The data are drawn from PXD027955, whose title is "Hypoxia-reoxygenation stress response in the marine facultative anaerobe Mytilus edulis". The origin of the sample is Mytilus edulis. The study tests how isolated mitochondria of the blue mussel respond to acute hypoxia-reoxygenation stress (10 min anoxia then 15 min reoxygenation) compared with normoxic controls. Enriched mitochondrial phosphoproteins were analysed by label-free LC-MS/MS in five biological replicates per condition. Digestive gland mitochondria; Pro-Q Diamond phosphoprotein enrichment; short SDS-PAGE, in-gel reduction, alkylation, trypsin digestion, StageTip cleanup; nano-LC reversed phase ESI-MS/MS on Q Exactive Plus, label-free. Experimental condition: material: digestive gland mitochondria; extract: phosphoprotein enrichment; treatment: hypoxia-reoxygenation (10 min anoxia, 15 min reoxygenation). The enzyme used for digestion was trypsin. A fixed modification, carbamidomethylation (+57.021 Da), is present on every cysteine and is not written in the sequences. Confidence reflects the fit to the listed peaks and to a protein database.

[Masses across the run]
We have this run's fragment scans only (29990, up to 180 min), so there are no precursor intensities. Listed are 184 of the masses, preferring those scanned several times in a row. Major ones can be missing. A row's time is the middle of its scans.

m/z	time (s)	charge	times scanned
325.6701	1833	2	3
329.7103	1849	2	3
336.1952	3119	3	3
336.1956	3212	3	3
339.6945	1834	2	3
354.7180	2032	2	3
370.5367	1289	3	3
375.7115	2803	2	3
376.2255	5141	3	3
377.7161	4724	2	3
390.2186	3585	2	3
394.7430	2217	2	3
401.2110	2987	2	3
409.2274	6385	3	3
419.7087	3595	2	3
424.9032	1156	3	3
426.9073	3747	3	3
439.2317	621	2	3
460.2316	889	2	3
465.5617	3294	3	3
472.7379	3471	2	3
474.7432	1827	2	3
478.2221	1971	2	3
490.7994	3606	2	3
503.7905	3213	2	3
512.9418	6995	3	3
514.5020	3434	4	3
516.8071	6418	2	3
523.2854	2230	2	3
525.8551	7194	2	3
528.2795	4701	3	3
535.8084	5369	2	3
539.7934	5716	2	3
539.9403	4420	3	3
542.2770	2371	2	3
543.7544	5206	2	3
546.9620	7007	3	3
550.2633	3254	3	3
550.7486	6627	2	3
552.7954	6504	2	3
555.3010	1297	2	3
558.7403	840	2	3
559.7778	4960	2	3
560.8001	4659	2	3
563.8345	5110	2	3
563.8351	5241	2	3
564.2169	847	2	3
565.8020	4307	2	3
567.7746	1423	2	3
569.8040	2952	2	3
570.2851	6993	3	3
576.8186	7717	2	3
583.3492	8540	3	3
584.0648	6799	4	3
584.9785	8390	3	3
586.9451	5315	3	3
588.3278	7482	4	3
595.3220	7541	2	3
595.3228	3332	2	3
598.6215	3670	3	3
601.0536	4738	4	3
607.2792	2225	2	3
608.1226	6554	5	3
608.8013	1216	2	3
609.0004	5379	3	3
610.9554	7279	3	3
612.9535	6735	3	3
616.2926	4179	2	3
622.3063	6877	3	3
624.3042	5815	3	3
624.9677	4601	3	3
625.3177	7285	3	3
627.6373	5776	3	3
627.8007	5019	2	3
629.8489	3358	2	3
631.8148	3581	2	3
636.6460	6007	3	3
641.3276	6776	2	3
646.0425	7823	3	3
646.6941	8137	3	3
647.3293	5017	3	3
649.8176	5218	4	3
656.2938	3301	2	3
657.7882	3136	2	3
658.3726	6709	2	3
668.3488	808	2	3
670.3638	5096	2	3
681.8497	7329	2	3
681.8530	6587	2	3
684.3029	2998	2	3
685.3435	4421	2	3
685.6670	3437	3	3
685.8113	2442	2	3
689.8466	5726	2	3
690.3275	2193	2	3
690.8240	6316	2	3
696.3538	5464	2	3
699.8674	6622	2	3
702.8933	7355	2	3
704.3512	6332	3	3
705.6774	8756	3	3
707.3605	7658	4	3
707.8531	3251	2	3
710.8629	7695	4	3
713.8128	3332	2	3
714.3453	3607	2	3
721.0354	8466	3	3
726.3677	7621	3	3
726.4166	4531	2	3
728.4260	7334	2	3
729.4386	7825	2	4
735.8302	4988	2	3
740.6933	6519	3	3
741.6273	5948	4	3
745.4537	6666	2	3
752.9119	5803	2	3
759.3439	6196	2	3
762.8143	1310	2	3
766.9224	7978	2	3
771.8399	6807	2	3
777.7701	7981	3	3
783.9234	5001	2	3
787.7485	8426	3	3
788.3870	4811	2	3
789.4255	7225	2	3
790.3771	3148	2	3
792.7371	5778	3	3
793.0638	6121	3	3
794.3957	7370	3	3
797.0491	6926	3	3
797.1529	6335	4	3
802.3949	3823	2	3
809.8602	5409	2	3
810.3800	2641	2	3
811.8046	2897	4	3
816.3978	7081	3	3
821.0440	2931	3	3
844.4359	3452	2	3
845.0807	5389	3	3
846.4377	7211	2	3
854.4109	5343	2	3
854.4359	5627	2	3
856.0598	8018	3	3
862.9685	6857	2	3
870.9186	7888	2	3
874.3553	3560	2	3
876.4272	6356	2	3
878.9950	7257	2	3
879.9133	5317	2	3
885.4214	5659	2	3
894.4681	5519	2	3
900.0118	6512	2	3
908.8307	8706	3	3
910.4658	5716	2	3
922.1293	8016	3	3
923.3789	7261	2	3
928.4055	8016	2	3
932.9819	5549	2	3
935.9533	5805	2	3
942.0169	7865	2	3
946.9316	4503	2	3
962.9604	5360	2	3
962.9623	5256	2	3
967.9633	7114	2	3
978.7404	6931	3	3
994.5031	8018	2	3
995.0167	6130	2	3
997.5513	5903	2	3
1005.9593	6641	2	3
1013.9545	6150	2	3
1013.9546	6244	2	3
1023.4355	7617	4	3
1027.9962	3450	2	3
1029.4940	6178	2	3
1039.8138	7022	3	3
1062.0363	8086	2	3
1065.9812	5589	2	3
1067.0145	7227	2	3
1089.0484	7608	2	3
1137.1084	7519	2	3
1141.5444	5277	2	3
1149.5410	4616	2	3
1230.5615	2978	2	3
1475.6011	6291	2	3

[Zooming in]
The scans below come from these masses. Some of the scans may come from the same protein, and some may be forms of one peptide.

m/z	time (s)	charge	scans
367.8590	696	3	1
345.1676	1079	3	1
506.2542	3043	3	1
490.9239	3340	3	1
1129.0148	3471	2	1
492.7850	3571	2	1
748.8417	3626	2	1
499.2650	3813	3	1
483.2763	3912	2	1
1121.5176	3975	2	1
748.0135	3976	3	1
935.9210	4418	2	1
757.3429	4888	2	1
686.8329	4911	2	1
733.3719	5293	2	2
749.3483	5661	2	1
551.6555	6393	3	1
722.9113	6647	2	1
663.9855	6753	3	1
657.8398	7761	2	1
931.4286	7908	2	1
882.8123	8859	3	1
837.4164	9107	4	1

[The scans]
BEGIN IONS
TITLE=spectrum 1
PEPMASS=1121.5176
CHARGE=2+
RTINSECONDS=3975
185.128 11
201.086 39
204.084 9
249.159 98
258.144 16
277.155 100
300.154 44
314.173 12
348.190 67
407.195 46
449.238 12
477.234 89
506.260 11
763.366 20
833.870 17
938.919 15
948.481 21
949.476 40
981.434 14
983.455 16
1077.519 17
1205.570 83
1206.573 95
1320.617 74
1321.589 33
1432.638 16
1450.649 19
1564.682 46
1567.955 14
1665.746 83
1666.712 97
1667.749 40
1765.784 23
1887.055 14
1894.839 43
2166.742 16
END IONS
Rank 1: YLAEVTDEDGAEGKQEVMEK via the M+1 peak
Conf.: very high
From: YWHAB_Q_Z (MEDL_691, A0A8S3PR18)
Labelled peaks: [(277.16, "b2"), (249.16, "a2"), (1206.57, "y11+i"), (477.23, "b4"), (1665.75, "y15"), (1205.57, "y11"), (1320.62, "y12"), (348.19, "b3"), (407.20, "y3"), (1564.68, "y14"), (300.15, "int AEV"), (949.48, "y8+i"), (201.09, "int AE"), (948.48, "y8"), (763.37, "y6"), (1077.52, "y9"), (983.46, "b18^2"), (1432.64, "y13-17"), (258.14, "y2-18"), (938.92, "y17-17^2"), (449.24, "a4"), (314.17, "int LAE"), (185.13, "int LA"), (506.26, "y4")]

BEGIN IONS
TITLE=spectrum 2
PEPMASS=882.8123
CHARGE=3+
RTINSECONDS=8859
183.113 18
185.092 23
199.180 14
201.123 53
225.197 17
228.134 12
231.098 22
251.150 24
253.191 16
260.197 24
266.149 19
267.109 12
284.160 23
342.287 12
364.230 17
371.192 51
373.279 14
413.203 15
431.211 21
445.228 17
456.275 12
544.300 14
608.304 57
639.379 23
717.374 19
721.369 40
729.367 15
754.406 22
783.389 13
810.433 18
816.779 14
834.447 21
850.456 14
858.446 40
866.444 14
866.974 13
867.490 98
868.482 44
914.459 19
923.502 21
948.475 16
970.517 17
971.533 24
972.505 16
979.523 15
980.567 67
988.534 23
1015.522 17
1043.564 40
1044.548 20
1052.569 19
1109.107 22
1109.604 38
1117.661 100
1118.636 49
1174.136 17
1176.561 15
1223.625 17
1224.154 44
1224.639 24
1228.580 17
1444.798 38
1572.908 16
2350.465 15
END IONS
Rank 1: VTTELQEICKDVLHLLDEHLLK
Conf.: very high
From: YWHAB_Q_Z (MEDL_691, A0A8S3PR18)
Labelled peaks: [(867.49, "y7"), (980.57, "y8"), (201.12, "b2"), (371.19, "int ELQ"), (1043.56, "y17-17^2"), (858.45, "y14-17^2"), (1444.80, "y12"), (260.20, "y2"), (284.16, "b3-18"), (639.38, "y5"), (754.41, "y6"), (923.50, "y15^2"), (431.21, "b4"), (183.11, "b2-18"), (445.23, "int TTEL"), (364.23, "int LHL"), (1572.91, "y13"), (413.20, "b4-18"), (979.52, "y16-17^2"), (373.28, "y3"), (544.30, "b5"), (850.46, "y7-17"), (783.39, "b7-18"), (866.97, "y14^2")]

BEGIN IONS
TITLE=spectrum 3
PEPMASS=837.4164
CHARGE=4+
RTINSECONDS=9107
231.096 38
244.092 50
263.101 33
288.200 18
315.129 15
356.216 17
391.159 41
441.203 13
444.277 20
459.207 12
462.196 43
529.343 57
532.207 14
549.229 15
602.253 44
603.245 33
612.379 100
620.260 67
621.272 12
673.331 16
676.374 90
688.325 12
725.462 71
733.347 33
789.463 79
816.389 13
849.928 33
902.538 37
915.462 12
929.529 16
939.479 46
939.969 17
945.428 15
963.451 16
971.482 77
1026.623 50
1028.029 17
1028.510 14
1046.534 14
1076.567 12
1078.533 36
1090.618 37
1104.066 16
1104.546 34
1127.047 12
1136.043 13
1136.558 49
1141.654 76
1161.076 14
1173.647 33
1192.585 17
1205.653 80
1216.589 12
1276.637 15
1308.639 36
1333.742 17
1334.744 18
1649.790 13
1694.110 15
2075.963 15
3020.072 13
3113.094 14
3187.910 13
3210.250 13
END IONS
Rank 1: SAFDQAITELDTLNEDSYKDSTLIM[Oxidation]QLLR
Conf.: very high
From: YWHAB_Q_Z (MEDL_691, A0A8S3PR18)
Labelled peaks: [(612.38, "y5-64"), (676.37, "y5"), (1205.65, "y10"), (789.46, "y6"), (971.48, "y16^2"), (1141.65, "y10-64"), (725.46, "y6-64"), (620.26, "b6"), (529.34, "y4"), (244.09, "int DQ"), (1026.62, "y9-64"), (939.48, "y16-64^2"), (602.25, "b6-18"), (462.20, "int AFDQ"), (391.16, "int FDQ"), (231.10, "int TE"), (1090.62, "y9"), (902.54, "y7"), (1078.53, "y18^2"), (263.10, "int FD"), (603.25, "b6-17"), (849.93, "y14^2"), (733.35, "b7"), (1334.74, "y11+i"), (288.20, "y2"), (1028.03, "y17^2"), (1192.59, "y20^2"), (1333.74, "y11"), (963.45, "b9"), (315.13, "int DQA"), (945.43, "b9-18"), (549.23, "b5"), (532.21, "b5-17"), (1136.04, "y19^2"), (816.39, "b8-18"), (459.21, "int TELD"), (1127.05, "y19-18^2")]

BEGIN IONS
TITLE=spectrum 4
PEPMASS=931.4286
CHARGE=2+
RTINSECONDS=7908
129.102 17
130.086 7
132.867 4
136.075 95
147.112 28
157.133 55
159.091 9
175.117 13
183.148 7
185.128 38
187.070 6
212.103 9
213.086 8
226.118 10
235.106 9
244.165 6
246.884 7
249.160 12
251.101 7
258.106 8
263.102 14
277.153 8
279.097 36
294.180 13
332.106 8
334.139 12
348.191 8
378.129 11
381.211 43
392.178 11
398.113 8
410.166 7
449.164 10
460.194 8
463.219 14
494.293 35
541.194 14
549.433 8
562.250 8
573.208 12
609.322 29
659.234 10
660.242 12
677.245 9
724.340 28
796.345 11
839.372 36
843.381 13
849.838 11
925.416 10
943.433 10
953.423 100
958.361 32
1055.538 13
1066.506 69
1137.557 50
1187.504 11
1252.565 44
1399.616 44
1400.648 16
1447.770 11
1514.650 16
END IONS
Rank 1: ALYDFDAINDDDLSFK
Conf.: very high
From: Tyrosine-protein kinase (MEDL_53516, A0A8S3U615)
Labelled peaks: [(953.42, "y8"), (136.08, "imm. Y"), (1066.51, "y9"), (157.13, "a2"), (1137.56, "y10"), (1399.62, "y12"), (1252.57, "y11"), (381.21, "y3"), (185.13, "b2"), (839.37, "y7"), (279.10, "int YD"), (494.29, "y4"), (609.32, "y5"), (724.34, "y6"), (147.11, "y1"), (129.10, "y1-18"), (1514.65, "y13"), (541.19, "int YDFD"), (263.10, "int DF"), (463.22, "b4"), (294.18, "y2"), (334.14, "int FDA"), (392.18, "int LYD"), (796.35, "b7"), (378.13, "int DFD"), (449.16, "int DFDA"), (235.11, "int SF"), (348.19, "b3"), (277.15, "y2-17"), (251.10, "int YD-28"), (130.09, "y1-17"), (187.07, "int DA")]

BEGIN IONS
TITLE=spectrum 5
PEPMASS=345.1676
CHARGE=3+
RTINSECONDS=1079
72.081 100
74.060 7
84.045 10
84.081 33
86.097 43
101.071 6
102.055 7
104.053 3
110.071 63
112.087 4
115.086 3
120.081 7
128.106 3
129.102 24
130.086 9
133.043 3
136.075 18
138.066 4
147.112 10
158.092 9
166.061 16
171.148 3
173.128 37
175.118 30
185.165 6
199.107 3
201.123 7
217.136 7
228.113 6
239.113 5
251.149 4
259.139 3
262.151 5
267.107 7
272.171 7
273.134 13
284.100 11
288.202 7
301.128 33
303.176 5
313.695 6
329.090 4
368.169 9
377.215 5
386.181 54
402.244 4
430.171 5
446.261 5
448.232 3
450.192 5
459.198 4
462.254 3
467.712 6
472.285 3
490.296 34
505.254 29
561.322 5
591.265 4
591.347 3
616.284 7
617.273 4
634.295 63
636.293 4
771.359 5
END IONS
Rank 1: VYHEGCLR
Conf.: very high
From: EF-hand domain-containing protein (MEDL_6919, A0A8S3QD65)
Labelled peaks: [(72.08, "imm. V"), (110.07, "imm. H"), (634.30, "y5"), (386.18, "y6^2"), (86.10, "imm. L/I"), (301.13, "int YH"), (175.12, "y1"), (505.25, "y4"), (136.08, "imm. Y"), (273.13, "int YH-28"), (84.05, "imm. E-18"), (158.09, "y1-17"), (616.28, "y5-18"), (102.06, "imm. E"), (267.11, "int HE"), (288.20, "y2"), (467.71, "y7^2"), (771.36, "y6"), (239.11, "int HE-28"), (430.17, "int YHE"), (459.20, "y7-17^2"), (112.09, "imm. R-17"), (617.27, "y5-17"), (133.04, "imm. C(cam)"), (448.23, "y3")]

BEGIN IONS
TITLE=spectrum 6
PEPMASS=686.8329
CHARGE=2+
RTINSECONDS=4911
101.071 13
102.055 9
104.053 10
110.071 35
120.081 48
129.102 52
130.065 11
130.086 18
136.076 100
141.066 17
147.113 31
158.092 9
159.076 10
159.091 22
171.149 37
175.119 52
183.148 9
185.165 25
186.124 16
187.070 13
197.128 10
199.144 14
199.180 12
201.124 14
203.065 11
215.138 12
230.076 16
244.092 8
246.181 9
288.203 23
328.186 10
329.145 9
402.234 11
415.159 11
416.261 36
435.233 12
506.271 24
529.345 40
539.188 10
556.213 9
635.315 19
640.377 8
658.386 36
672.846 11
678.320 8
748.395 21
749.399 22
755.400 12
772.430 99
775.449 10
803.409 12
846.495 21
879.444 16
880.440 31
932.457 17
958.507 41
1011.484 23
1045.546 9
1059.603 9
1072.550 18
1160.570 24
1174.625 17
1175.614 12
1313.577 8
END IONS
Rank 1: ADNNWNEIQLR
Conf.: very high
From: TRPL translocation defect protein 14 (MEDL_8029, A0A8S3Q7R6)
Labelled peaks: [(772.43, "y6"), (175.12, "y1"), (958.51, "y7"), (529.35, "y4"), (658.39, "y5"), (416.26, "y3"), (288.20, "y2"), (159.09, "imm. W"), (1072.55, "y8"), (187.07, "b2"), (101.07, "imm. Q"), (755.40, "y6-17"), (415.16, "b4"), (159.08, "a2"), (102.06, "imm. E"), (158.09, "y1-17"), (640.38, "y5-18"), (678.32, "parent-17^2")]

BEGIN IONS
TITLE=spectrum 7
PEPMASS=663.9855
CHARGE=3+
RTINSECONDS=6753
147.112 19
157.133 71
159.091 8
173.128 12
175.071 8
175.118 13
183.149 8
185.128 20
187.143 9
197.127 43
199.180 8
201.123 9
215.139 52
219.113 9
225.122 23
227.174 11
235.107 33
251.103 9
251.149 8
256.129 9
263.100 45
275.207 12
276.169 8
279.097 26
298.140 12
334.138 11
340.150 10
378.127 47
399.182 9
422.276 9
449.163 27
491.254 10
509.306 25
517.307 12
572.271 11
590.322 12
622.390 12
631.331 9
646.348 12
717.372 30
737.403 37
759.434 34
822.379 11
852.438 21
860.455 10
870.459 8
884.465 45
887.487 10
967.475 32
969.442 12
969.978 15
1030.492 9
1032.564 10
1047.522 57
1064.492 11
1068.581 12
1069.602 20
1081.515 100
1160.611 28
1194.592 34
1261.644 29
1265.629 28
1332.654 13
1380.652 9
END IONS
Against scan 4, the neutral mass is about 128.09 Da heavier. Recurring here: scan 4's b2 and y1. Moved by the same mass: scan 4's y2 to 422.28 (y3 here), y3 to 509.31 (y4 here), y4 to 622.39 (y5 here), y6 to 852.44 (y7 here), y7 to 967.48 (y8 here).
Rank 1: ALYDFDAINDDDLSFKK
Conf.: very high
From: Tyrosine-protein kinase (MEDL_53516, A0A8S3U615)
Labelled peaks: [(1081.52, "y9"), (157.13, "a2"), (378.13, "int DFD"), (1194.59, "y10"), (967.48, "y8"), (1265.63, "y11"), (449.16, "int DFDA"), (509.31, "y4"), (852.44, "y7"), (185.13, "b2"), (147.11, "y1"), (275.21, "y2"), (622.39, "y5"), (334.14, "int FDA"), (1064.49, "y9-17"), (422.28, "y3"), (1380.65, "y12")]

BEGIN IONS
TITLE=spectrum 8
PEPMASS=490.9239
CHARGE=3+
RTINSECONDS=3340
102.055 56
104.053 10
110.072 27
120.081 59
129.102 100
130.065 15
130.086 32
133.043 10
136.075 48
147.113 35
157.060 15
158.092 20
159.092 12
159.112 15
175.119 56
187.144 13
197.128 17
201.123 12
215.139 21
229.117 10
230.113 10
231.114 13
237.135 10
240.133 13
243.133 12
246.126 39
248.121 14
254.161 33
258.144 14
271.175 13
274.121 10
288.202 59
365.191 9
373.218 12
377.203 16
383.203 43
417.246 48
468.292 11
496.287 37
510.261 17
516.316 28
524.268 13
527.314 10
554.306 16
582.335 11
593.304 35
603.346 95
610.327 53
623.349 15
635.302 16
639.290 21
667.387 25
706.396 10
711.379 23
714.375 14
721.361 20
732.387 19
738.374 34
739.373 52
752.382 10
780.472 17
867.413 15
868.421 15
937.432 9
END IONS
Rank 1: RPEINEESVELR
Conf.: very high
From: TRPL translocation defect protein 14 (MEDL_8029, A0A8S3Q7R6)
Labelled peaks: [(603.35, "y5"), (288.20, "y2"), (175.12, "y1"), (102.06, "imm. E"), (610.33, "b5"), (739.37, "b6"), (417.25, "y3"), (383.20, "b3"), (496.29, "b4"), (593.30, "b5-17"), (254.16, "b2"), (516.32, "y4"), (711.38, "a6"), (215.14, "int EI-28"), (721.36, "b6-18"), (158.09, "y1-17"), (732.39, "y6"), (868.42, "b7"), (714.38, "y6-18"), (271.18, "y2-17"), (240.13, "b4-17^2"), (201.12, "int VE-28"), (243.13, "int EI"), (582.34, "a5"), (468.29, "a4"), (237.14, "b2-17"), (229.12, "int VE"), (937.43, "b8-18"), (365.19, "b3-18")]

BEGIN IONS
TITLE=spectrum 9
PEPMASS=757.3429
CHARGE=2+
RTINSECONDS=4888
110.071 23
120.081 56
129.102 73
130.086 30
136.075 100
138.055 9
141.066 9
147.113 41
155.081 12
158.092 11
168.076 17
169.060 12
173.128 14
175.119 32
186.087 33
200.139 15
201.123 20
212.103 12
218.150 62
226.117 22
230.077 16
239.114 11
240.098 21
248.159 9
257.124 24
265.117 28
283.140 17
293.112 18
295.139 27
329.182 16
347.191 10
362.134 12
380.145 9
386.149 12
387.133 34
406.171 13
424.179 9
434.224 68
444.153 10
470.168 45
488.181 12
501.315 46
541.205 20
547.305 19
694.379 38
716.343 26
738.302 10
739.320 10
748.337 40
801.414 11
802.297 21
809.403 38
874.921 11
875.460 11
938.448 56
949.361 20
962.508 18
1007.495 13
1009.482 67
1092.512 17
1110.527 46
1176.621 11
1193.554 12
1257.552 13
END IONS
Rank 1: QGAM[Oxidation]TAEDFLSEAK
Conf.: very high
From: Tyrosine-protein kinase (MEDL_53516, A0A8S3U615)
Labelled peaks: [(129.10, "y1-18"), (434.22, "y4"), (1009.48, "y9"), (218.15, "y2"), (938.45, "y8"), (120.08, "imm. F"), (1110.53, "y10"), (147.11, "y1"), (748.34, "parent-18^2"), (694.38, "y6"), (809.40, "y7"), (387.13, "b4-17"), (186.09, "b2"), (130.09, "y1-17"), (257.12, "b3"), (240.10, "b3-17"), (802.30, "b8-18"), (201.12, "y2-17"), (547.31, "y5"), (168.08, "b2-18"), (1092.51, "y10-18"), (329.18, "y3-18"), (200.14, "y2-18"), (488.18, "b5-17"), (169.06, "b2-17"), (386.15, "b4-18"), (158.09, "a2"), (239.11, "b3-18"), (347.19, "y3")]

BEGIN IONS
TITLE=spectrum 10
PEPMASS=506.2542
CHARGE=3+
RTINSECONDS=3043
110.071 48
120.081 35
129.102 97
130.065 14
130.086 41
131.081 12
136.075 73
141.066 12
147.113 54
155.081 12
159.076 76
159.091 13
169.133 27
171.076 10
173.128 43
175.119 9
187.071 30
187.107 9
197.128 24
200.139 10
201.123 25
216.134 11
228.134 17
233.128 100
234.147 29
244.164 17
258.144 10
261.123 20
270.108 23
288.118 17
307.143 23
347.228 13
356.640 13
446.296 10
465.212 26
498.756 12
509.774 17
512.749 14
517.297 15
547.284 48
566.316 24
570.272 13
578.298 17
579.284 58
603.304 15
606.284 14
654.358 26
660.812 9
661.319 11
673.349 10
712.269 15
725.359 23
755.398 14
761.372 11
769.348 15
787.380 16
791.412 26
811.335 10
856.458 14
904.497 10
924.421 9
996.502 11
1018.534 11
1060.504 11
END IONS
Rank 1: VPYPGM[Oxidation]TGHDVLSK
Conf.: very high
From: Tyrosine-protein kinase (MEDL_53516, A0A8S3U615)
Labelled peaks: [(129.10, "y1-18"), (136.08, "imm. Y"), (579.28, "y11^2"), (147.11, "y1"), (547.28, "y11-64^2"), (110.07, "imm. H"), (130.09, "y1-17"), (234.15, "y2"), (169.13, "a2"), (197.13, "b2"), (856.46, "y8"), (755.40, "y7"), (570.27, "y11-18^2"), (347.23, "y3"), (661.32, "y12^2+i"), (216.13, "y2-18"), (1060.50, "y10"), (446.30, "y4"), (660.81, "y12^2")]
Looks chimeric with: DATVLNIHHGIAEK, 3+, precursor 506.61. Ions: b2 187.07, b3 288.12, y5 517.30, y6 654.36, y7 791.41, y8 904.50, y9 1018.53

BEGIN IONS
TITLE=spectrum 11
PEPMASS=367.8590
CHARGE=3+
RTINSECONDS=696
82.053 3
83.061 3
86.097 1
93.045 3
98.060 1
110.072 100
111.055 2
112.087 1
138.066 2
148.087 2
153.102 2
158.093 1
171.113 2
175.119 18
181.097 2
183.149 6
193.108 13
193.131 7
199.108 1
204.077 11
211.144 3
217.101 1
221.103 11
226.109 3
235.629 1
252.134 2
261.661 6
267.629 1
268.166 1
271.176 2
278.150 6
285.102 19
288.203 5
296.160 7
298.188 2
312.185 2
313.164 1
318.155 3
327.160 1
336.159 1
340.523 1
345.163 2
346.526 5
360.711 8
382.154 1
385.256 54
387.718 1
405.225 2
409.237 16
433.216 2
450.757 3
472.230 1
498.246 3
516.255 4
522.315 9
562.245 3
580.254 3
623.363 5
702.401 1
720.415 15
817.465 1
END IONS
Rank 1: HM[Oxidation]PPTHPIR
Conf.: very high
From: YWHAB_Q_Z (MEDL_691, A0A8S3PR18)
Labelled peaks: [(110.07, "imm. H"), (385.26, "y3"), (285.10, "b2"), (175.12, "y1"), (409.24, "y7^2"), (720.42, "y6"), (221.10, "b2-64"), (522.32, "y4"), (360.71, "y6^2"), (296.16, "int PPT"), (193.13, "y3^2"), (278.15, "int PPT-18"), (261.66, "y4^2"), (183.15, "int PI-28"), (288.20, "y2"), (623.36, "y5"), (346.53, "parent-64^3"), (516.26, "b5-64"), (580.25, "b5"), (562.25, "b5-18"), (211.14, "int PI"), (318.16, "b3-64"), (271.18, "y2-17"), (181.10, "int PT-18"), (312.19, "y5^2"), (433.22, "int PPTH"), (171.11, "int PT-28"), (158.09, "y1-17"), (86.10, "imm. L/I"), (702.40, "y6-18"), (199.11, "int PT"), (112.09, "imm. R-17"), (382.15, "b3"), (817.47, "y7")]

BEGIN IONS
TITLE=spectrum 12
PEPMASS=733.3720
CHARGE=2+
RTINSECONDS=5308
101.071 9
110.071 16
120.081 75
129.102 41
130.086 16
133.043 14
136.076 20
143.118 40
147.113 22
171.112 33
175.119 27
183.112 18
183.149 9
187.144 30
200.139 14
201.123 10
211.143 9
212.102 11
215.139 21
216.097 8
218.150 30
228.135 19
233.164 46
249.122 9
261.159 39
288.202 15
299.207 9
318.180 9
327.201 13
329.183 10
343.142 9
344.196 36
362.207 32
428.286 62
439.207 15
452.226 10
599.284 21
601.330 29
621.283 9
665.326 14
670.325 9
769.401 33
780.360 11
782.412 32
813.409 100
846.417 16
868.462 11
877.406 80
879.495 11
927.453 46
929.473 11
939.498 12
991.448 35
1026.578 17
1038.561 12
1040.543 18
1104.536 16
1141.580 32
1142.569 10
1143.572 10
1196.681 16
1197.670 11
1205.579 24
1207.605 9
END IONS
Rank 1: IFTLNPDM[Oxidation]TEIR
Conf.: very high
From: PLCL2 (MEDL_67251, A0A8S3VPE6)
Labelled peaks: [(813.41, "y7-64"), (877.41, "y7"), (120.08, "imm. F"), (233.16, "a2"), (927.45, "y8-64"), (261.16, "b2"), (344.20, "b3-18"), (991.45, "y8"), (362.21, "b3"), (1141.58, "y10-64"), (601.33, "y5-64"), (175.12, "y1"), (1205.58, "y10"), (1104.54, "y9"), (439.21, "y7^2"), (288.20, "y2"), (665.33, "y5"), (780.36, "y6"), (329.18, "int TLN")]

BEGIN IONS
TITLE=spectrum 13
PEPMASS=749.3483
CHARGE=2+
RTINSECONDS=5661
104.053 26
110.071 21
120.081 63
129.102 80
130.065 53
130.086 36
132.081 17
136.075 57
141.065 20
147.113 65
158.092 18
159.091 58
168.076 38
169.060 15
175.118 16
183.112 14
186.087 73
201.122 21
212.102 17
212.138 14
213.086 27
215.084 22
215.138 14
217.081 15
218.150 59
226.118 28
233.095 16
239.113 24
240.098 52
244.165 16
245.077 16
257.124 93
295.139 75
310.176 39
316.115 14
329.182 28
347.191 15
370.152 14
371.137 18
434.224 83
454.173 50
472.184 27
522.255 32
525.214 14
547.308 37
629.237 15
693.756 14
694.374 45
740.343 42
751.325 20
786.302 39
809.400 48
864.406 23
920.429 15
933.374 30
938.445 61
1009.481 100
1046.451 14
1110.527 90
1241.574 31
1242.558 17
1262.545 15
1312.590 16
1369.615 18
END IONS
Compared with scan 9, the neutral mass is about 15.99 Da lighter. The peaks in common include that scan's y3, y4, y5, y6, y7, y8, y9 and y10.
Rank 1: QGAMTAEDFLSEAK
Conf.: very high
From: Tyrosine-protein kinase (MEDL_53516, A0A8S3U615)
Labelled peaks: [(1009.48, "y9"), (257.12, "b3"), (1110.53, "y10"), (434.22, "y4"), (129.10, "y1-18"), (186.09, "b2"), (147.11, "y1"), (120.08, "imm. F"), (938.45, "y8"), (218.15, "y2"), (240.10, "b3-17"), (809.40, "y7"), (694.37, "y6"), (740.34, "parent-18^2"), (786.30, "b8-18"), (168.08, "b2-18"), (547.31, "y5"), (130.09, "y1-17"), (1241.57, "y11"), (933.37, "b9-18"), (329.18, "y3-18"), (472.18, "b5-17"), (104.05, "imm. M"), (239.11, "b3-18"), (215.08, "int MT-18"), (201.12, "y2-17"), (158.09, "a2"), (1369.62, "y13"), (371.14, "b4-17"), (233.10, "int MT"), (245.08, "int ED"), (217.08, "int SE"), (169.06, "b2-17"), (920.43, "y8-18"), (347.19, "y3"), (370.15, "b4-18"), (1046.45, "b10-18"), (316.12, "int AED")]

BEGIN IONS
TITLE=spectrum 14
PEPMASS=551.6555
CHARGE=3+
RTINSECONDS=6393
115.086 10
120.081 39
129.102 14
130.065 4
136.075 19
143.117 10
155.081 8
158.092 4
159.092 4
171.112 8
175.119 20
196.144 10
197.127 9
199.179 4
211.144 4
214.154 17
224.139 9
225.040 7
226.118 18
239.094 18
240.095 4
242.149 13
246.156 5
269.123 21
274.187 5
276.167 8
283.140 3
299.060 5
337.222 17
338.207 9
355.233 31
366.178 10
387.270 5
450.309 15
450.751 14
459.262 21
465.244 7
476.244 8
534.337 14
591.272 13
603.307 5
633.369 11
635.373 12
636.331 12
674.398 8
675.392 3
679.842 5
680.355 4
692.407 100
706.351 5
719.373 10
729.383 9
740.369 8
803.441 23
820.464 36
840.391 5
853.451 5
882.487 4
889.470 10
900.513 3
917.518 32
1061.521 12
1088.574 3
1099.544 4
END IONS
Rank 1: QLLLPGNPQGTFLVR
Conf.: very high
From: Tyrosine-protein kinase (MEDL_53516, A0A8S3U615)
Labelled peaks: [(692.41, "y6"), (120.08, "imm. F"), (820.46, "y7"), (917.52, "y8"), (355.23, "b3"), (803.44, "y7-17"), (269.12, "int PGN"), (459.26, "y8^2"), (175.12, "y1"), (226.12, "int PQ"), (337.22, "b3-18"), (214.15, "a2"), (450.31, "b4-18"), (450.75, "y8-17^2"), (534.34, "y4"), (242.15, "b2"), (366.18, "int PGNP"), (338.21, "b3-17"), (224.14, "b2-18"), (674.40, "y6-18"), (155.08, "int PG"), (387.27, "y3"), (274.19, "y2"), (211.14, "int LP"), (158.09, "y1-17"), (283.14, "int PQG"), (1088.57, "y10")]

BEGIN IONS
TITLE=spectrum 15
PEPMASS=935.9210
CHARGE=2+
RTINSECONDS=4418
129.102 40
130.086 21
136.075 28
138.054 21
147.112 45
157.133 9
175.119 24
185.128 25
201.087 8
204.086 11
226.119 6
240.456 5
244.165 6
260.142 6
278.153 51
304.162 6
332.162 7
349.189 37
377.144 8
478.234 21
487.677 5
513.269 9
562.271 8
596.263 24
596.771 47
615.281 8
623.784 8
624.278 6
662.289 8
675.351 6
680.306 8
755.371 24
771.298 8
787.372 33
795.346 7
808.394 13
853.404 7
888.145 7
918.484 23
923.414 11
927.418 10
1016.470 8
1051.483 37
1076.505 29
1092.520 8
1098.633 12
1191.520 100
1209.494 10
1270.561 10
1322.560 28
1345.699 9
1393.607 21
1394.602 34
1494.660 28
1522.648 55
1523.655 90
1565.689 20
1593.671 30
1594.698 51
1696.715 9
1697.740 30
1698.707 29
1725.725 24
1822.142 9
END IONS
Rank 1: LAEQAERYDDMAEAMK
Conf.: very high
From: YWHAB_Q_Z (MEDL_691, A0A8S3PR18)
Labelled peaks: [(1191.52, "b10"), (1523.66, "b13+i"), (1522.65, "b13"), (278.15, "y2"), (147.11, "y1"), (129.10, "y1-18"), (349.19, "y3"), (1394.60, "b12+i"), (1593.67, "b14"), (1076.51, "b9"), (1322.56, "b11"), (136.08, "imm. Y"), (185.13, "b2"), (596.26, "b10^2"), (1393.61, "b12"), (478.23, "y4"), (130.09, "y1-17"), (1565.69, "a14"), (927.42, "parent-17^2"), (513.27, "b5"), (157.13, "a2"), (201.09, "int AE"), (662.29, "y6-18"), (680.31, "y6"), (795.35, "y7"), (332.16, "y3-17"), (260.14, "y2-18")]

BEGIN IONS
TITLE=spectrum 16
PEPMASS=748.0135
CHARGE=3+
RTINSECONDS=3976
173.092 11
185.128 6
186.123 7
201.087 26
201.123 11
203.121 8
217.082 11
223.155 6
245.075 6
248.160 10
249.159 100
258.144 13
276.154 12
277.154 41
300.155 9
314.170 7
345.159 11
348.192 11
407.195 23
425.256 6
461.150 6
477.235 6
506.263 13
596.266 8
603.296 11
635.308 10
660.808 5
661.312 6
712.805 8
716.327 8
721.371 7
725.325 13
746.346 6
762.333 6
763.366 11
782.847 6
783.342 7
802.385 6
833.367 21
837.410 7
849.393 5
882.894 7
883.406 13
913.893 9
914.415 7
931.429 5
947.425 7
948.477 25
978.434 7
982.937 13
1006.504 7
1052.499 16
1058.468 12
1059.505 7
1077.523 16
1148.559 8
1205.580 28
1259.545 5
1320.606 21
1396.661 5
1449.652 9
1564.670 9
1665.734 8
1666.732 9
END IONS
Rank 1: YLAEVTDEDGAEGKQEVMEK via the M+1 peak
Conf.: very high
From: YWHAB_Q_Z (MEDL_691, A0A8S3PR18)
Labelled peaks: [(249.16, "a2"), (277.15, "b2"), (1205.58, "y11"), (201.09, "int AE"), (948.48, "y8"), (407.20, "y3"), (833.37, "y15^2"), (1320.61, "y12"), (1077.52, "y9"), (725.33, "y13^2"), (982.94, "y18^2"), (258.14, "y2-18"), (506.26, "y4"), (276.15, "y2"), (217.08, "int TD"), (348.19, "b3"), (763.37, "y6"), (173.09, "int AE-28"), (201.12, "int VT"), (603.30, "y11^2"), (635.31, "y5"), (1564.67, "y14"), (1449.65, "y13"), (1666.73, "y15+i"), (300.16, "int AEV"), (1148.56, "y10"), (1665.73, "y15"), (716.33, "y13-18^2"), (882.89, "y16^2"), (783.34, "y14^2+i"), (1059.51, "y9-18"), (314.17, "int LAE"), (947.43, "y17^2"), (186.12, "int GK"), (782.85, "y14^2"), (661.31, "y12^2+i"), (746.35, "y6-17"), (185.13, "int LA"), (477.24, "b4"), (461.15, "int TDED"), (245.08, "int DE"), (660.81, "y12^2")]

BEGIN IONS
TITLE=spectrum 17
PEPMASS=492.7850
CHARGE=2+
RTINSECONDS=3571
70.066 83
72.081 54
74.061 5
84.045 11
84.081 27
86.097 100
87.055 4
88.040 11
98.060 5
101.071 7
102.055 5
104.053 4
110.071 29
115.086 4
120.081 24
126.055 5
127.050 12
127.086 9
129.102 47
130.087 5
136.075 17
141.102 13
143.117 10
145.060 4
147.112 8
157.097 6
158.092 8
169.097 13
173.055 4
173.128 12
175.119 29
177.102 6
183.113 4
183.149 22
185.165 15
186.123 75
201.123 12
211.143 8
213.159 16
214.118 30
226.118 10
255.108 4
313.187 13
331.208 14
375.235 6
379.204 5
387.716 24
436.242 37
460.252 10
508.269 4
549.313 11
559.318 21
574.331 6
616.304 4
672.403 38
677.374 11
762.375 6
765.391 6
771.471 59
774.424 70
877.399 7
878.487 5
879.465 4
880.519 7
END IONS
Rank 1: LPPQVQFR
Conf.: very high
From: Tyrosine-protein kinase (MEDL_53516, A0A8S3U615)
Labelled peaks: [(86.10, "imm. L/I"), (70.07, "imm. P"), (774.42, "y6"), (72.08, "imm. V"), (436.24, "y7^2"), (175.12, "y1"), (387.72, "y6^2"), (120.08, "imm. F"), (183.15, "a2"), (549.31, "y4"), (677.37, "y5"), (84.05, "imm. Q-17"), (226.12, "int PQ"), (211.14, "b2"), (158.09, "y1-17"), (101.07, "imm. Q"), (379.20, "y6-17^2")]

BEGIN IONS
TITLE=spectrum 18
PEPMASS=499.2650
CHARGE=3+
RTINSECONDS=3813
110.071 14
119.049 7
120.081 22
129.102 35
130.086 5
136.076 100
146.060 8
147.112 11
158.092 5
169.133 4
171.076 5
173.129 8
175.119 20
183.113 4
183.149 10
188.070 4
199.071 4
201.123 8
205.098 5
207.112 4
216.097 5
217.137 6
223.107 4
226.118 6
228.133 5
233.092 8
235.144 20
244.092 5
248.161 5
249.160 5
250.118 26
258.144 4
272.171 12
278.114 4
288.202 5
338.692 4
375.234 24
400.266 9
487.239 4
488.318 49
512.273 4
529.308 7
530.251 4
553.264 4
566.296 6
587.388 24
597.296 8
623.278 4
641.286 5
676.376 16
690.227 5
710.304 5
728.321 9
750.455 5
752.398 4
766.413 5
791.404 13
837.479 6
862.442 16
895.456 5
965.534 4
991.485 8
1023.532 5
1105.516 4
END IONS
Rank 1: ESADKQSYVLSIR
Conf.: very high
From: Tyrosine-protein kinase (MEDL_53516, A0A8S3U615)
Labelled peaks: [(136.08, "imm. Y"), (488.32, "y4"), (587.39, "y5"), (375.23, "y3"), (175.12, "y1"), (728.32, "b7-18"), (837.48, "y7"), (641.29, "b6-18"), (158.09, "y1-17"), (750.46, "y6"), (288.20, "y2"), (199.07, "b2-18"), (965.53, "y8")]
Looks chimeric with: NYINEADFEKPR, 3+, precursor 499.24. Ions: y2 272.17, b2 278.11, y3 400.27, y4 529.31, y5 676.38, y6 791.40, y7 862.44, y8 991.49

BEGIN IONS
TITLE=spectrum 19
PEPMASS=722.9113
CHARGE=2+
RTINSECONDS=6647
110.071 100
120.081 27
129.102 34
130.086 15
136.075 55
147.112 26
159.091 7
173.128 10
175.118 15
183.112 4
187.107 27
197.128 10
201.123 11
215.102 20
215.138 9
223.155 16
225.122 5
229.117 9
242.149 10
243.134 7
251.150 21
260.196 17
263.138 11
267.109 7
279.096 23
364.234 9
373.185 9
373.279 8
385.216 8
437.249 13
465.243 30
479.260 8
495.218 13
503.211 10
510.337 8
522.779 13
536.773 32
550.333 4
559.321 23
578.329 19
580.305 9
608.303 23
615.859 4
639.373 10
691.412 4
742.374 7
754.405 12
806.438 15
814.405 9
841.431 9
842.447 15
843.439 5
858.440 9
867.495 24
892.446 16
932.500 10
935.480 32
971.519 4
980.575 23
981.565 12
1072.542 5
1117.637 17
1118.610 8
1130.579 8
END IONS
Compared with scan 2, the neutral mass is about 1201.61 Da lighter. Shared peaks include scan 2's y2, y3, y5, y6, y7 and y8.
Rank 1: DVLHLLDEHLLK
Conf.: very high
From: YWHAB_Q_Z (MEDL_691, A0A8S3PR18)
Labelled peaks: [(110.07, "imm. H"), (129.10, "y1-18"), (935.48, "b8"), (536.77, "b9^2"), (465.24, "b4"), (187.11, "a2"), (147.11, "y1"), (867.50, "y7"), (559.32, "y9^2"), (980.58, "y8"), (251.15, "int LH"), (215.10, "b2"), (578.33, "b5"), (1117.64, "y9"), (260.20, "y2"), (223.16, "int LH-28"), (130.09, "y1-17"), (806.44, "b7"), (495.22, "int LDEH"), (437.25, "a4"), (754.41, "y6"), (201.12, "int LD-28"), (639.37, "y5"), (364.23, "int LHL"), (229.12, "int LD"), (479.26, "int HLLD"), (510.34, "y4"), (373.28, "y3"), (267.11, "int EH"), (1072.54, "b9"), (550.33, "a5"), (691.41, "b6"), (615.86, "y10^2")]

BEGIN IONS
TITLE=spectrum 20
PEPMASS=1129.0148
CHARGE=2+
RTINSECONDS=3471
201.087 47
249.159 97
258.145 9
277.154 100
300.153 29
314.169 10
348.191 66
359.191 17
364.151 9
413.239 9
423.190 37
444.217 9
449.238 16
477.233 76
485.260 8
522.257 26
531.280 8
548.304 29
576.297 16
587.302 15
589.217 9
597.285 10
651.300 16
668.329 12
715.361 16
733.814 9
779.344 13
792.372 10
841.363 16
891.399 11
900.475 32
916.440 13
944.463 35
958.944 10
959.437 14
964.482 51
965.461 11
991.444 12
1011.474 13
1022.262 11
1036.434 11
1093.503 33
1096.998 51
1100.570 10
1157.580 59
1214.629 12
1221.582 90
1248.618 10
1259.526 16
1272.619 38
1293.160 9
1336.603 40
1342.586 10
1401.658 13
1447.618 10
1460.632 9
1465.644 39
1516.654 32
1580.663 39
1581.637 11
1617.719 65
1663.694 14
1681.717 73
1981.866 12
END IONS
Rank 1: YLAEVTDEDGAEGKQEVM[Oxidation]EK
Conf.: very high
From: YWHAB_Q_Z (MEDL_691, A0A8S3PR18)
Labelled peaks: [(277.15, "b2"), (249.16, "a2"), (1221.58, "y11"), (477.23, "b4"), (1681.72, "y15"), (348.19, "b3"), (1617.72, "y15-64"), (1157.58, "y11-64"), (964.48, "y8"), (201.09, "int AE"), (1336.60, "y12"), (1465.64, "y13"), (1580.66, "y14"), (423.19, "y3"), (900.48, "y8-64"), (300.15, "int AEV"), (548.30, "a5"), (522.26, "y4"), (359.19, "y3-64"), (841.36, "y15^2"), (651.30, "y5"), (576.30, "b5"), (449.24, "a4"), (715.36, "y6-64"), (587.30, "y5-64"), (1663.69, "y15-18"), (1981.87, "b18"), (991.44, "b18^2"), (792.37, "b7"), (314.17, "int LAE"), (258.15, "y2-18"), (413.24, "int LAEV")]

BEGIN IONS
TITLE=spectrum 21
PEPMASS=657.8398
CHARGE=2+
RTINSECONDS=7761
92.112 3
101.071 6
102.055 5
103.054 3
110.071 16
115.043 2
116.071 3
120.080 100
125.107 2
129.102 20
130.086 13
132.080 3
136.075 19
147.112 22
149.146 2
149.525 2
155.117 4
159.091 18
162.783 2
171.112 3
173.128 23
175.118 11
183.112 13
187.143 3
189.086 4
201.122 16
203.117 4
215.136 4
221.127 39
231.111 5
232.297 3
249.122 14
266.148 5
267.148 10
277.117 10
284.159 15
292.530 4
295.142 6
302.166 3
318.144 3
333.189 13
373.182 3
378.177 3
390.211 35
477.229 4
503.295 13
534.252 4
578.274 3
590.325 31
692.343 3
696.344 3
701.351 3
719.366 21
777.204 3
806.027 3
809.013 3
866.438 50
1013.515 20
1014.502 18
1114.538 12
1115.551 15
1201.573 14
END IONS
Rank 1: LSTFFESLGWK
Conf.: very high
From: TRPL translocation defect protein 14 (MEDL_8029, A0A8S3Q7R6)
Labelled peaks: [(120.08, "imm. F"), (866.44, "y7"), (221.13, "int TF-28"), (390.21, "y3"), (590.33, "y5"), (173.13, "a2"), (147.11, "y1"), (719.37, "y6"), (129.10, "y1-18"), (1013.52, "y8"), (159.09, "imm. W"), (201.12, "b2"), (284.16, "b3-18"), (1201.57, "y10"), (249.12, "int TF"), (183.11, "b2-18"), (333.19, "y2"), (503.30, "y4"), (130.09, "y1-17"), (1114.54, "y9"), (277.12, "int FE"), (267.15, "int FF-28"), (295.14, "int FF"), (102.06, "imm. E"), (231.11, "int TF-18"), (477.23, "int FESL"), (189.09, "int ST"), (701.35, "y6-18"), (373.18, "y3-17"), (171.11, "int LG"), (302.17, "b3")]

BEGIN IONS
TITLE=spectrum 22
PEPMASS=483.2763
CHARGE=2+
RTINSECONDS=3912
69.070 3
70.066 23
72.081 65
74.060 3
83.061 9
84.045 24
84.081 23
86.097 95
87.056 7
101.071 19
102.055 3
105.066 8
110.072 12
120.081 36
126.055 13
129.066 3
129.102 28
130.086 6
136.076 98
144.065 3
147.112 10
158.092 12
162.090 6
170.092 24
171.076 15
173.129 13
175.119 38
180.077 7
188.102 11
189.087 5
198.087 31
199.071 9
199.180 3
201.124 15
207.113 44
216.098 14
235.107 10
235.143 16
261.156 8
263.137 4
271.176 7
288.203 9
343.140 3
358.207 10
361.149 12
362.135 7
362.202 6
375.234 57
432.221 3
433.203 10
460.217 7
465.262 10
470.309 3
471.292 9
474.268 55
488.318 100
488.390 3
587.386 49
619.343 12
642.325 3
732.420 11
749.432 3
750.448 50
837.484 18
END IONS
Against scan 18, the neutral mass is about 530.24 Da lighter. Recurring here: that scan's y1, y2, y3, y4, y5, y6 and y7.
Rank 1: QSYVLSIR
Conf.: very high
From: Tyrosine-protein kinase (MEDL_53516, A0A8S3U615)
Labelled peaks: [(488.32, "y4"), (136.08, "imm. Y"), (86.10, "imm. L/I"), (72.08, "imm. V"), (375.23, "y3"), (474.27, "parent-18^2"), (750.45, "y6"), (587.39, "y5"), (175.12, "y1"), (198.09, "b2-18"), (84.05, "imm. Q-17"), (101.07, "a1"), (837.48, "y7"), (235.14, "int YV-28"), (201.12, "int LS"), (216.10, "b2"), (173.13, "int LS-28"), (361.15, "b3-18"), (158.09, "y1-17"), (188.10, "a2"), (358.21, "y3-17"), (199.07, "b2-17"), (288.20, "y2"), (471.29, "y4-17"), (271.18, "y2-17"), (460.22, "b4-18"), (362.14, "b3-17"), (263.14, "int YV"), (470.31, "y4-18")]

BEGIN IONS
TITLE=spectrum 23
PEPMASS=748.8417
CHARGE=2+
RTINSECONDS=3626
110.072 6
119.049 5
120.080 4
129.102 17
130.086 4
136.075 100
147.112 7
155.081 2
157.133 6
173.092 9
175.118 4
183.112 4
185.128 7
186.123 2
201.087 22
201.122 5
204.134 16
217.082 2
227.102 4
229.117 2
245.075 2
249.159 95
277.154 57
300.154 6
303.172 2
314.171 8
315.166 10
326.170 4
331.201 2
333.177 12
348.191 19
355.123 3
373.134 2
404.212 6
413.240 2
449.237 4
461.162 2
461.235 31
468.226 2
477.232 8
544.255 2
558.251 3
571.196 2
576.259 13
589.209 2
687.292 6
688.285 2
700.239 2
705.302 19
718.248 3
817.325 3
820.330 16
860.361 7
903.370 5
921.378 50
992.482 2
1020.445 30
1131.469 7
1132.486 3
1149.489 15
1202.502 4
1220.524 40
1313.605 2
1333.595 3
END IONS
Compared with scan 20, the neutral mass is about 760.35 Da lighter. Recurring here: that scan's b2, b3 and b4. Moved by the same mass: that scan's y8 to 204.13 (y2 here), y11 to 461.24 (y5 here), y12 to 576.26 (y6 here), y13 to 705.30 (y7 here), y14 to 820.33 (y8 here).
Rank 1: YLAEVTDEDGAEGK
Conf.: very high
From: YWHAB_Q_Z (MEDL_691, A0A8S3PR18)
Labelled peaks: [(136.08, "imm. Y"), (249.16, "a2"), (277.15, "b2"), (921.38, "y9"), (1220.52, "y12"), (461.24, "y5"), (1020.45, "y10"), (201.09, "int AE"), (348.19, "b3"), (705.30, "y7"), (129.10, "y1-18"), (820.33, "y8"), (204.13, "y2"), (1149.49, "y11"), (576.26, "y6"), (333.18, "y3"), (315.17, "y3-18"), (173.09, "int AE-28"), (477.23, "b4"), (314.17, "int LAE"), (185.13, "int LA"), (147.11, "y1"), (1131.47, "y11-18"), (300.15, "int AEV"), (157.13, "int LA-28"), (404.21, "y4"), (687.29, "y7-18"), (201.12, "int VT"), (903.37, "y9-18"), (449.24, "a4"), (183.11, "int VT-18"), (130.09, "y1-17"), (558.25, "y6-18"), (373.13, "int EDGA"), (217.08, "int TD"), (245.08, "int DE"), (229.12, "int EV"), (413.24, "int LAEV"), (186.12, "y2-18")]

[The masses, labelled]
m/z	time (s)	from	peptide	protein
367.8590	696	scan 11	HM[Oxidation]PPTHPIR	YWHAB_Q_Z (A0A8S3PR18)
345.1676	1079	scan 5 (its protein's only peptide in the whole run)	VYHEGCLR	EF-hand domain-containing protein (A0A8S3QD65) (rests on one peptide)
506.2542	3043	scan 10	VPYPGM[Oxidation]TGHDVLSK	Tyrosine-protein kinase (A0A8S3U615)
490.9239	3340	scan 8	RPEINEESVELR	TRPL translocation defect protein 14 (A0A8S3Q7R6)
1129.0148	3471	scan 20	YLAEVTDEDGAEGKQEVM[Oxidation]EK	YWHAB_Q_Z (A0A8S3PR18)
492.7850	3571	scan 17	LPPQVQFR	Tyrosine-protein kinase (A0A8S3U615)
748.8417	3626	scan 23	YLAEVTDEDGAEGK	YWHAB_Q_Z (A0A8S3PR18)
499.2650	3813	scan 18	ESADKQSYVLSIR	Tyrosine-protein kinase (A0A8S3U615)
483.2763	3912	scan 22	QSYVLSIR	Tyrosine-protein kinase (A0A8S3U615)
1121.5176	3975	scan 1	YLAEVTDEDGAEGKQEVMEK via the M+1 peak	YWHAB_Q_Z (A0A8S3PR18)
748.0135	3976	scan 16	YLAEVTDEDGAEGKQEVMEK via the M+1 peak	YWHAB_Q_Z (A0A8S3PR18)
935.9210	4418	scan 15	LAEQAERYDDMAEAMK	YWHAB_Q_Z (A0A8S3PR18)
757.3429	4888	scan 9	QGAM[Oxidation]TAEDFLSEAK	Tyrosine-protein kinase (A0A8S3U615)
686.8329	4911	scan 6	ADNNWNEIQLR	TRPL translocation defect protein 14 (A0A8S3Q7R6)
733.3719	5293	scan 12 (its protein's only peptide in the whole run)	IFTLNPDM[Oxidation]TEIR	PLCL2 (A0A8S3VPE6) (rests on one peptide)
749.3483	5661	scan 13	QGAMTAEDFLSEAK	Tyrosine-protein kinase (A0A8S3U615)
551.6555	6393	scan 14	QLLLPGNPQGTFLVR	Tyrosine-protein kinase (A0A8S3U615)
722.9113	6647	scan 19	DVLHLLDEHLLK	YWHAB_Q_Z (A0A8S3PR18)
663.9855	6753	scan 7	ALYDFDAINDDDLSFKK	Tyrosine-protein kinase (A0A8S3U615)
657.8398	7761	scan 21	LSTFFESLGWK	TRPL translocation defect protein 14 (A0A8S3Q7R6)
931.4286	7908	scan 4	ALYDFDAINDDDLSFK	Tyrosine-protein kinase (A0A8S3U615)
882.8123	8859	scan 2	VTTELQEICKDVLHLLDEHLLK	YWHAB_Q_Z (A0A8S3PR18)
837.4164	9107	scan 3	SAFDQAITELDTLNEDSYKDSTLIM[Oxidation]QLLR	YWHAB_Q_Z (A0A8S3PR18)

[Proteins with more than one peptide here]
- Scans 1, 2, 3, 11, 15, 16, 19, 20 and 23: 7 peptides of YWHAB_Q_Z (MEDL_691, A0A8S3PR18). These scans cover residues 19-34, 93-114, 140-159, 174-182 and 209-237 of its 260 residues.
- Scans 4, 7, 9, 10, 13, 14, 17, 18 and 22: 8 peptides of Tyrosine-protein kinase (MEDL_53516, A0A8S3U615). These scans cover residues 61-77, 135-162, 222-229, 270-283 and 545-558 of its 621 residues.
- Scans 6, 8 and 21: 3 peptides of TRPL translocation defect protein 14 (MEDL_8029, A0A8S3Q7R6). These scans cover residues 60-70, 150-160 and 306-317 of its 426 residues.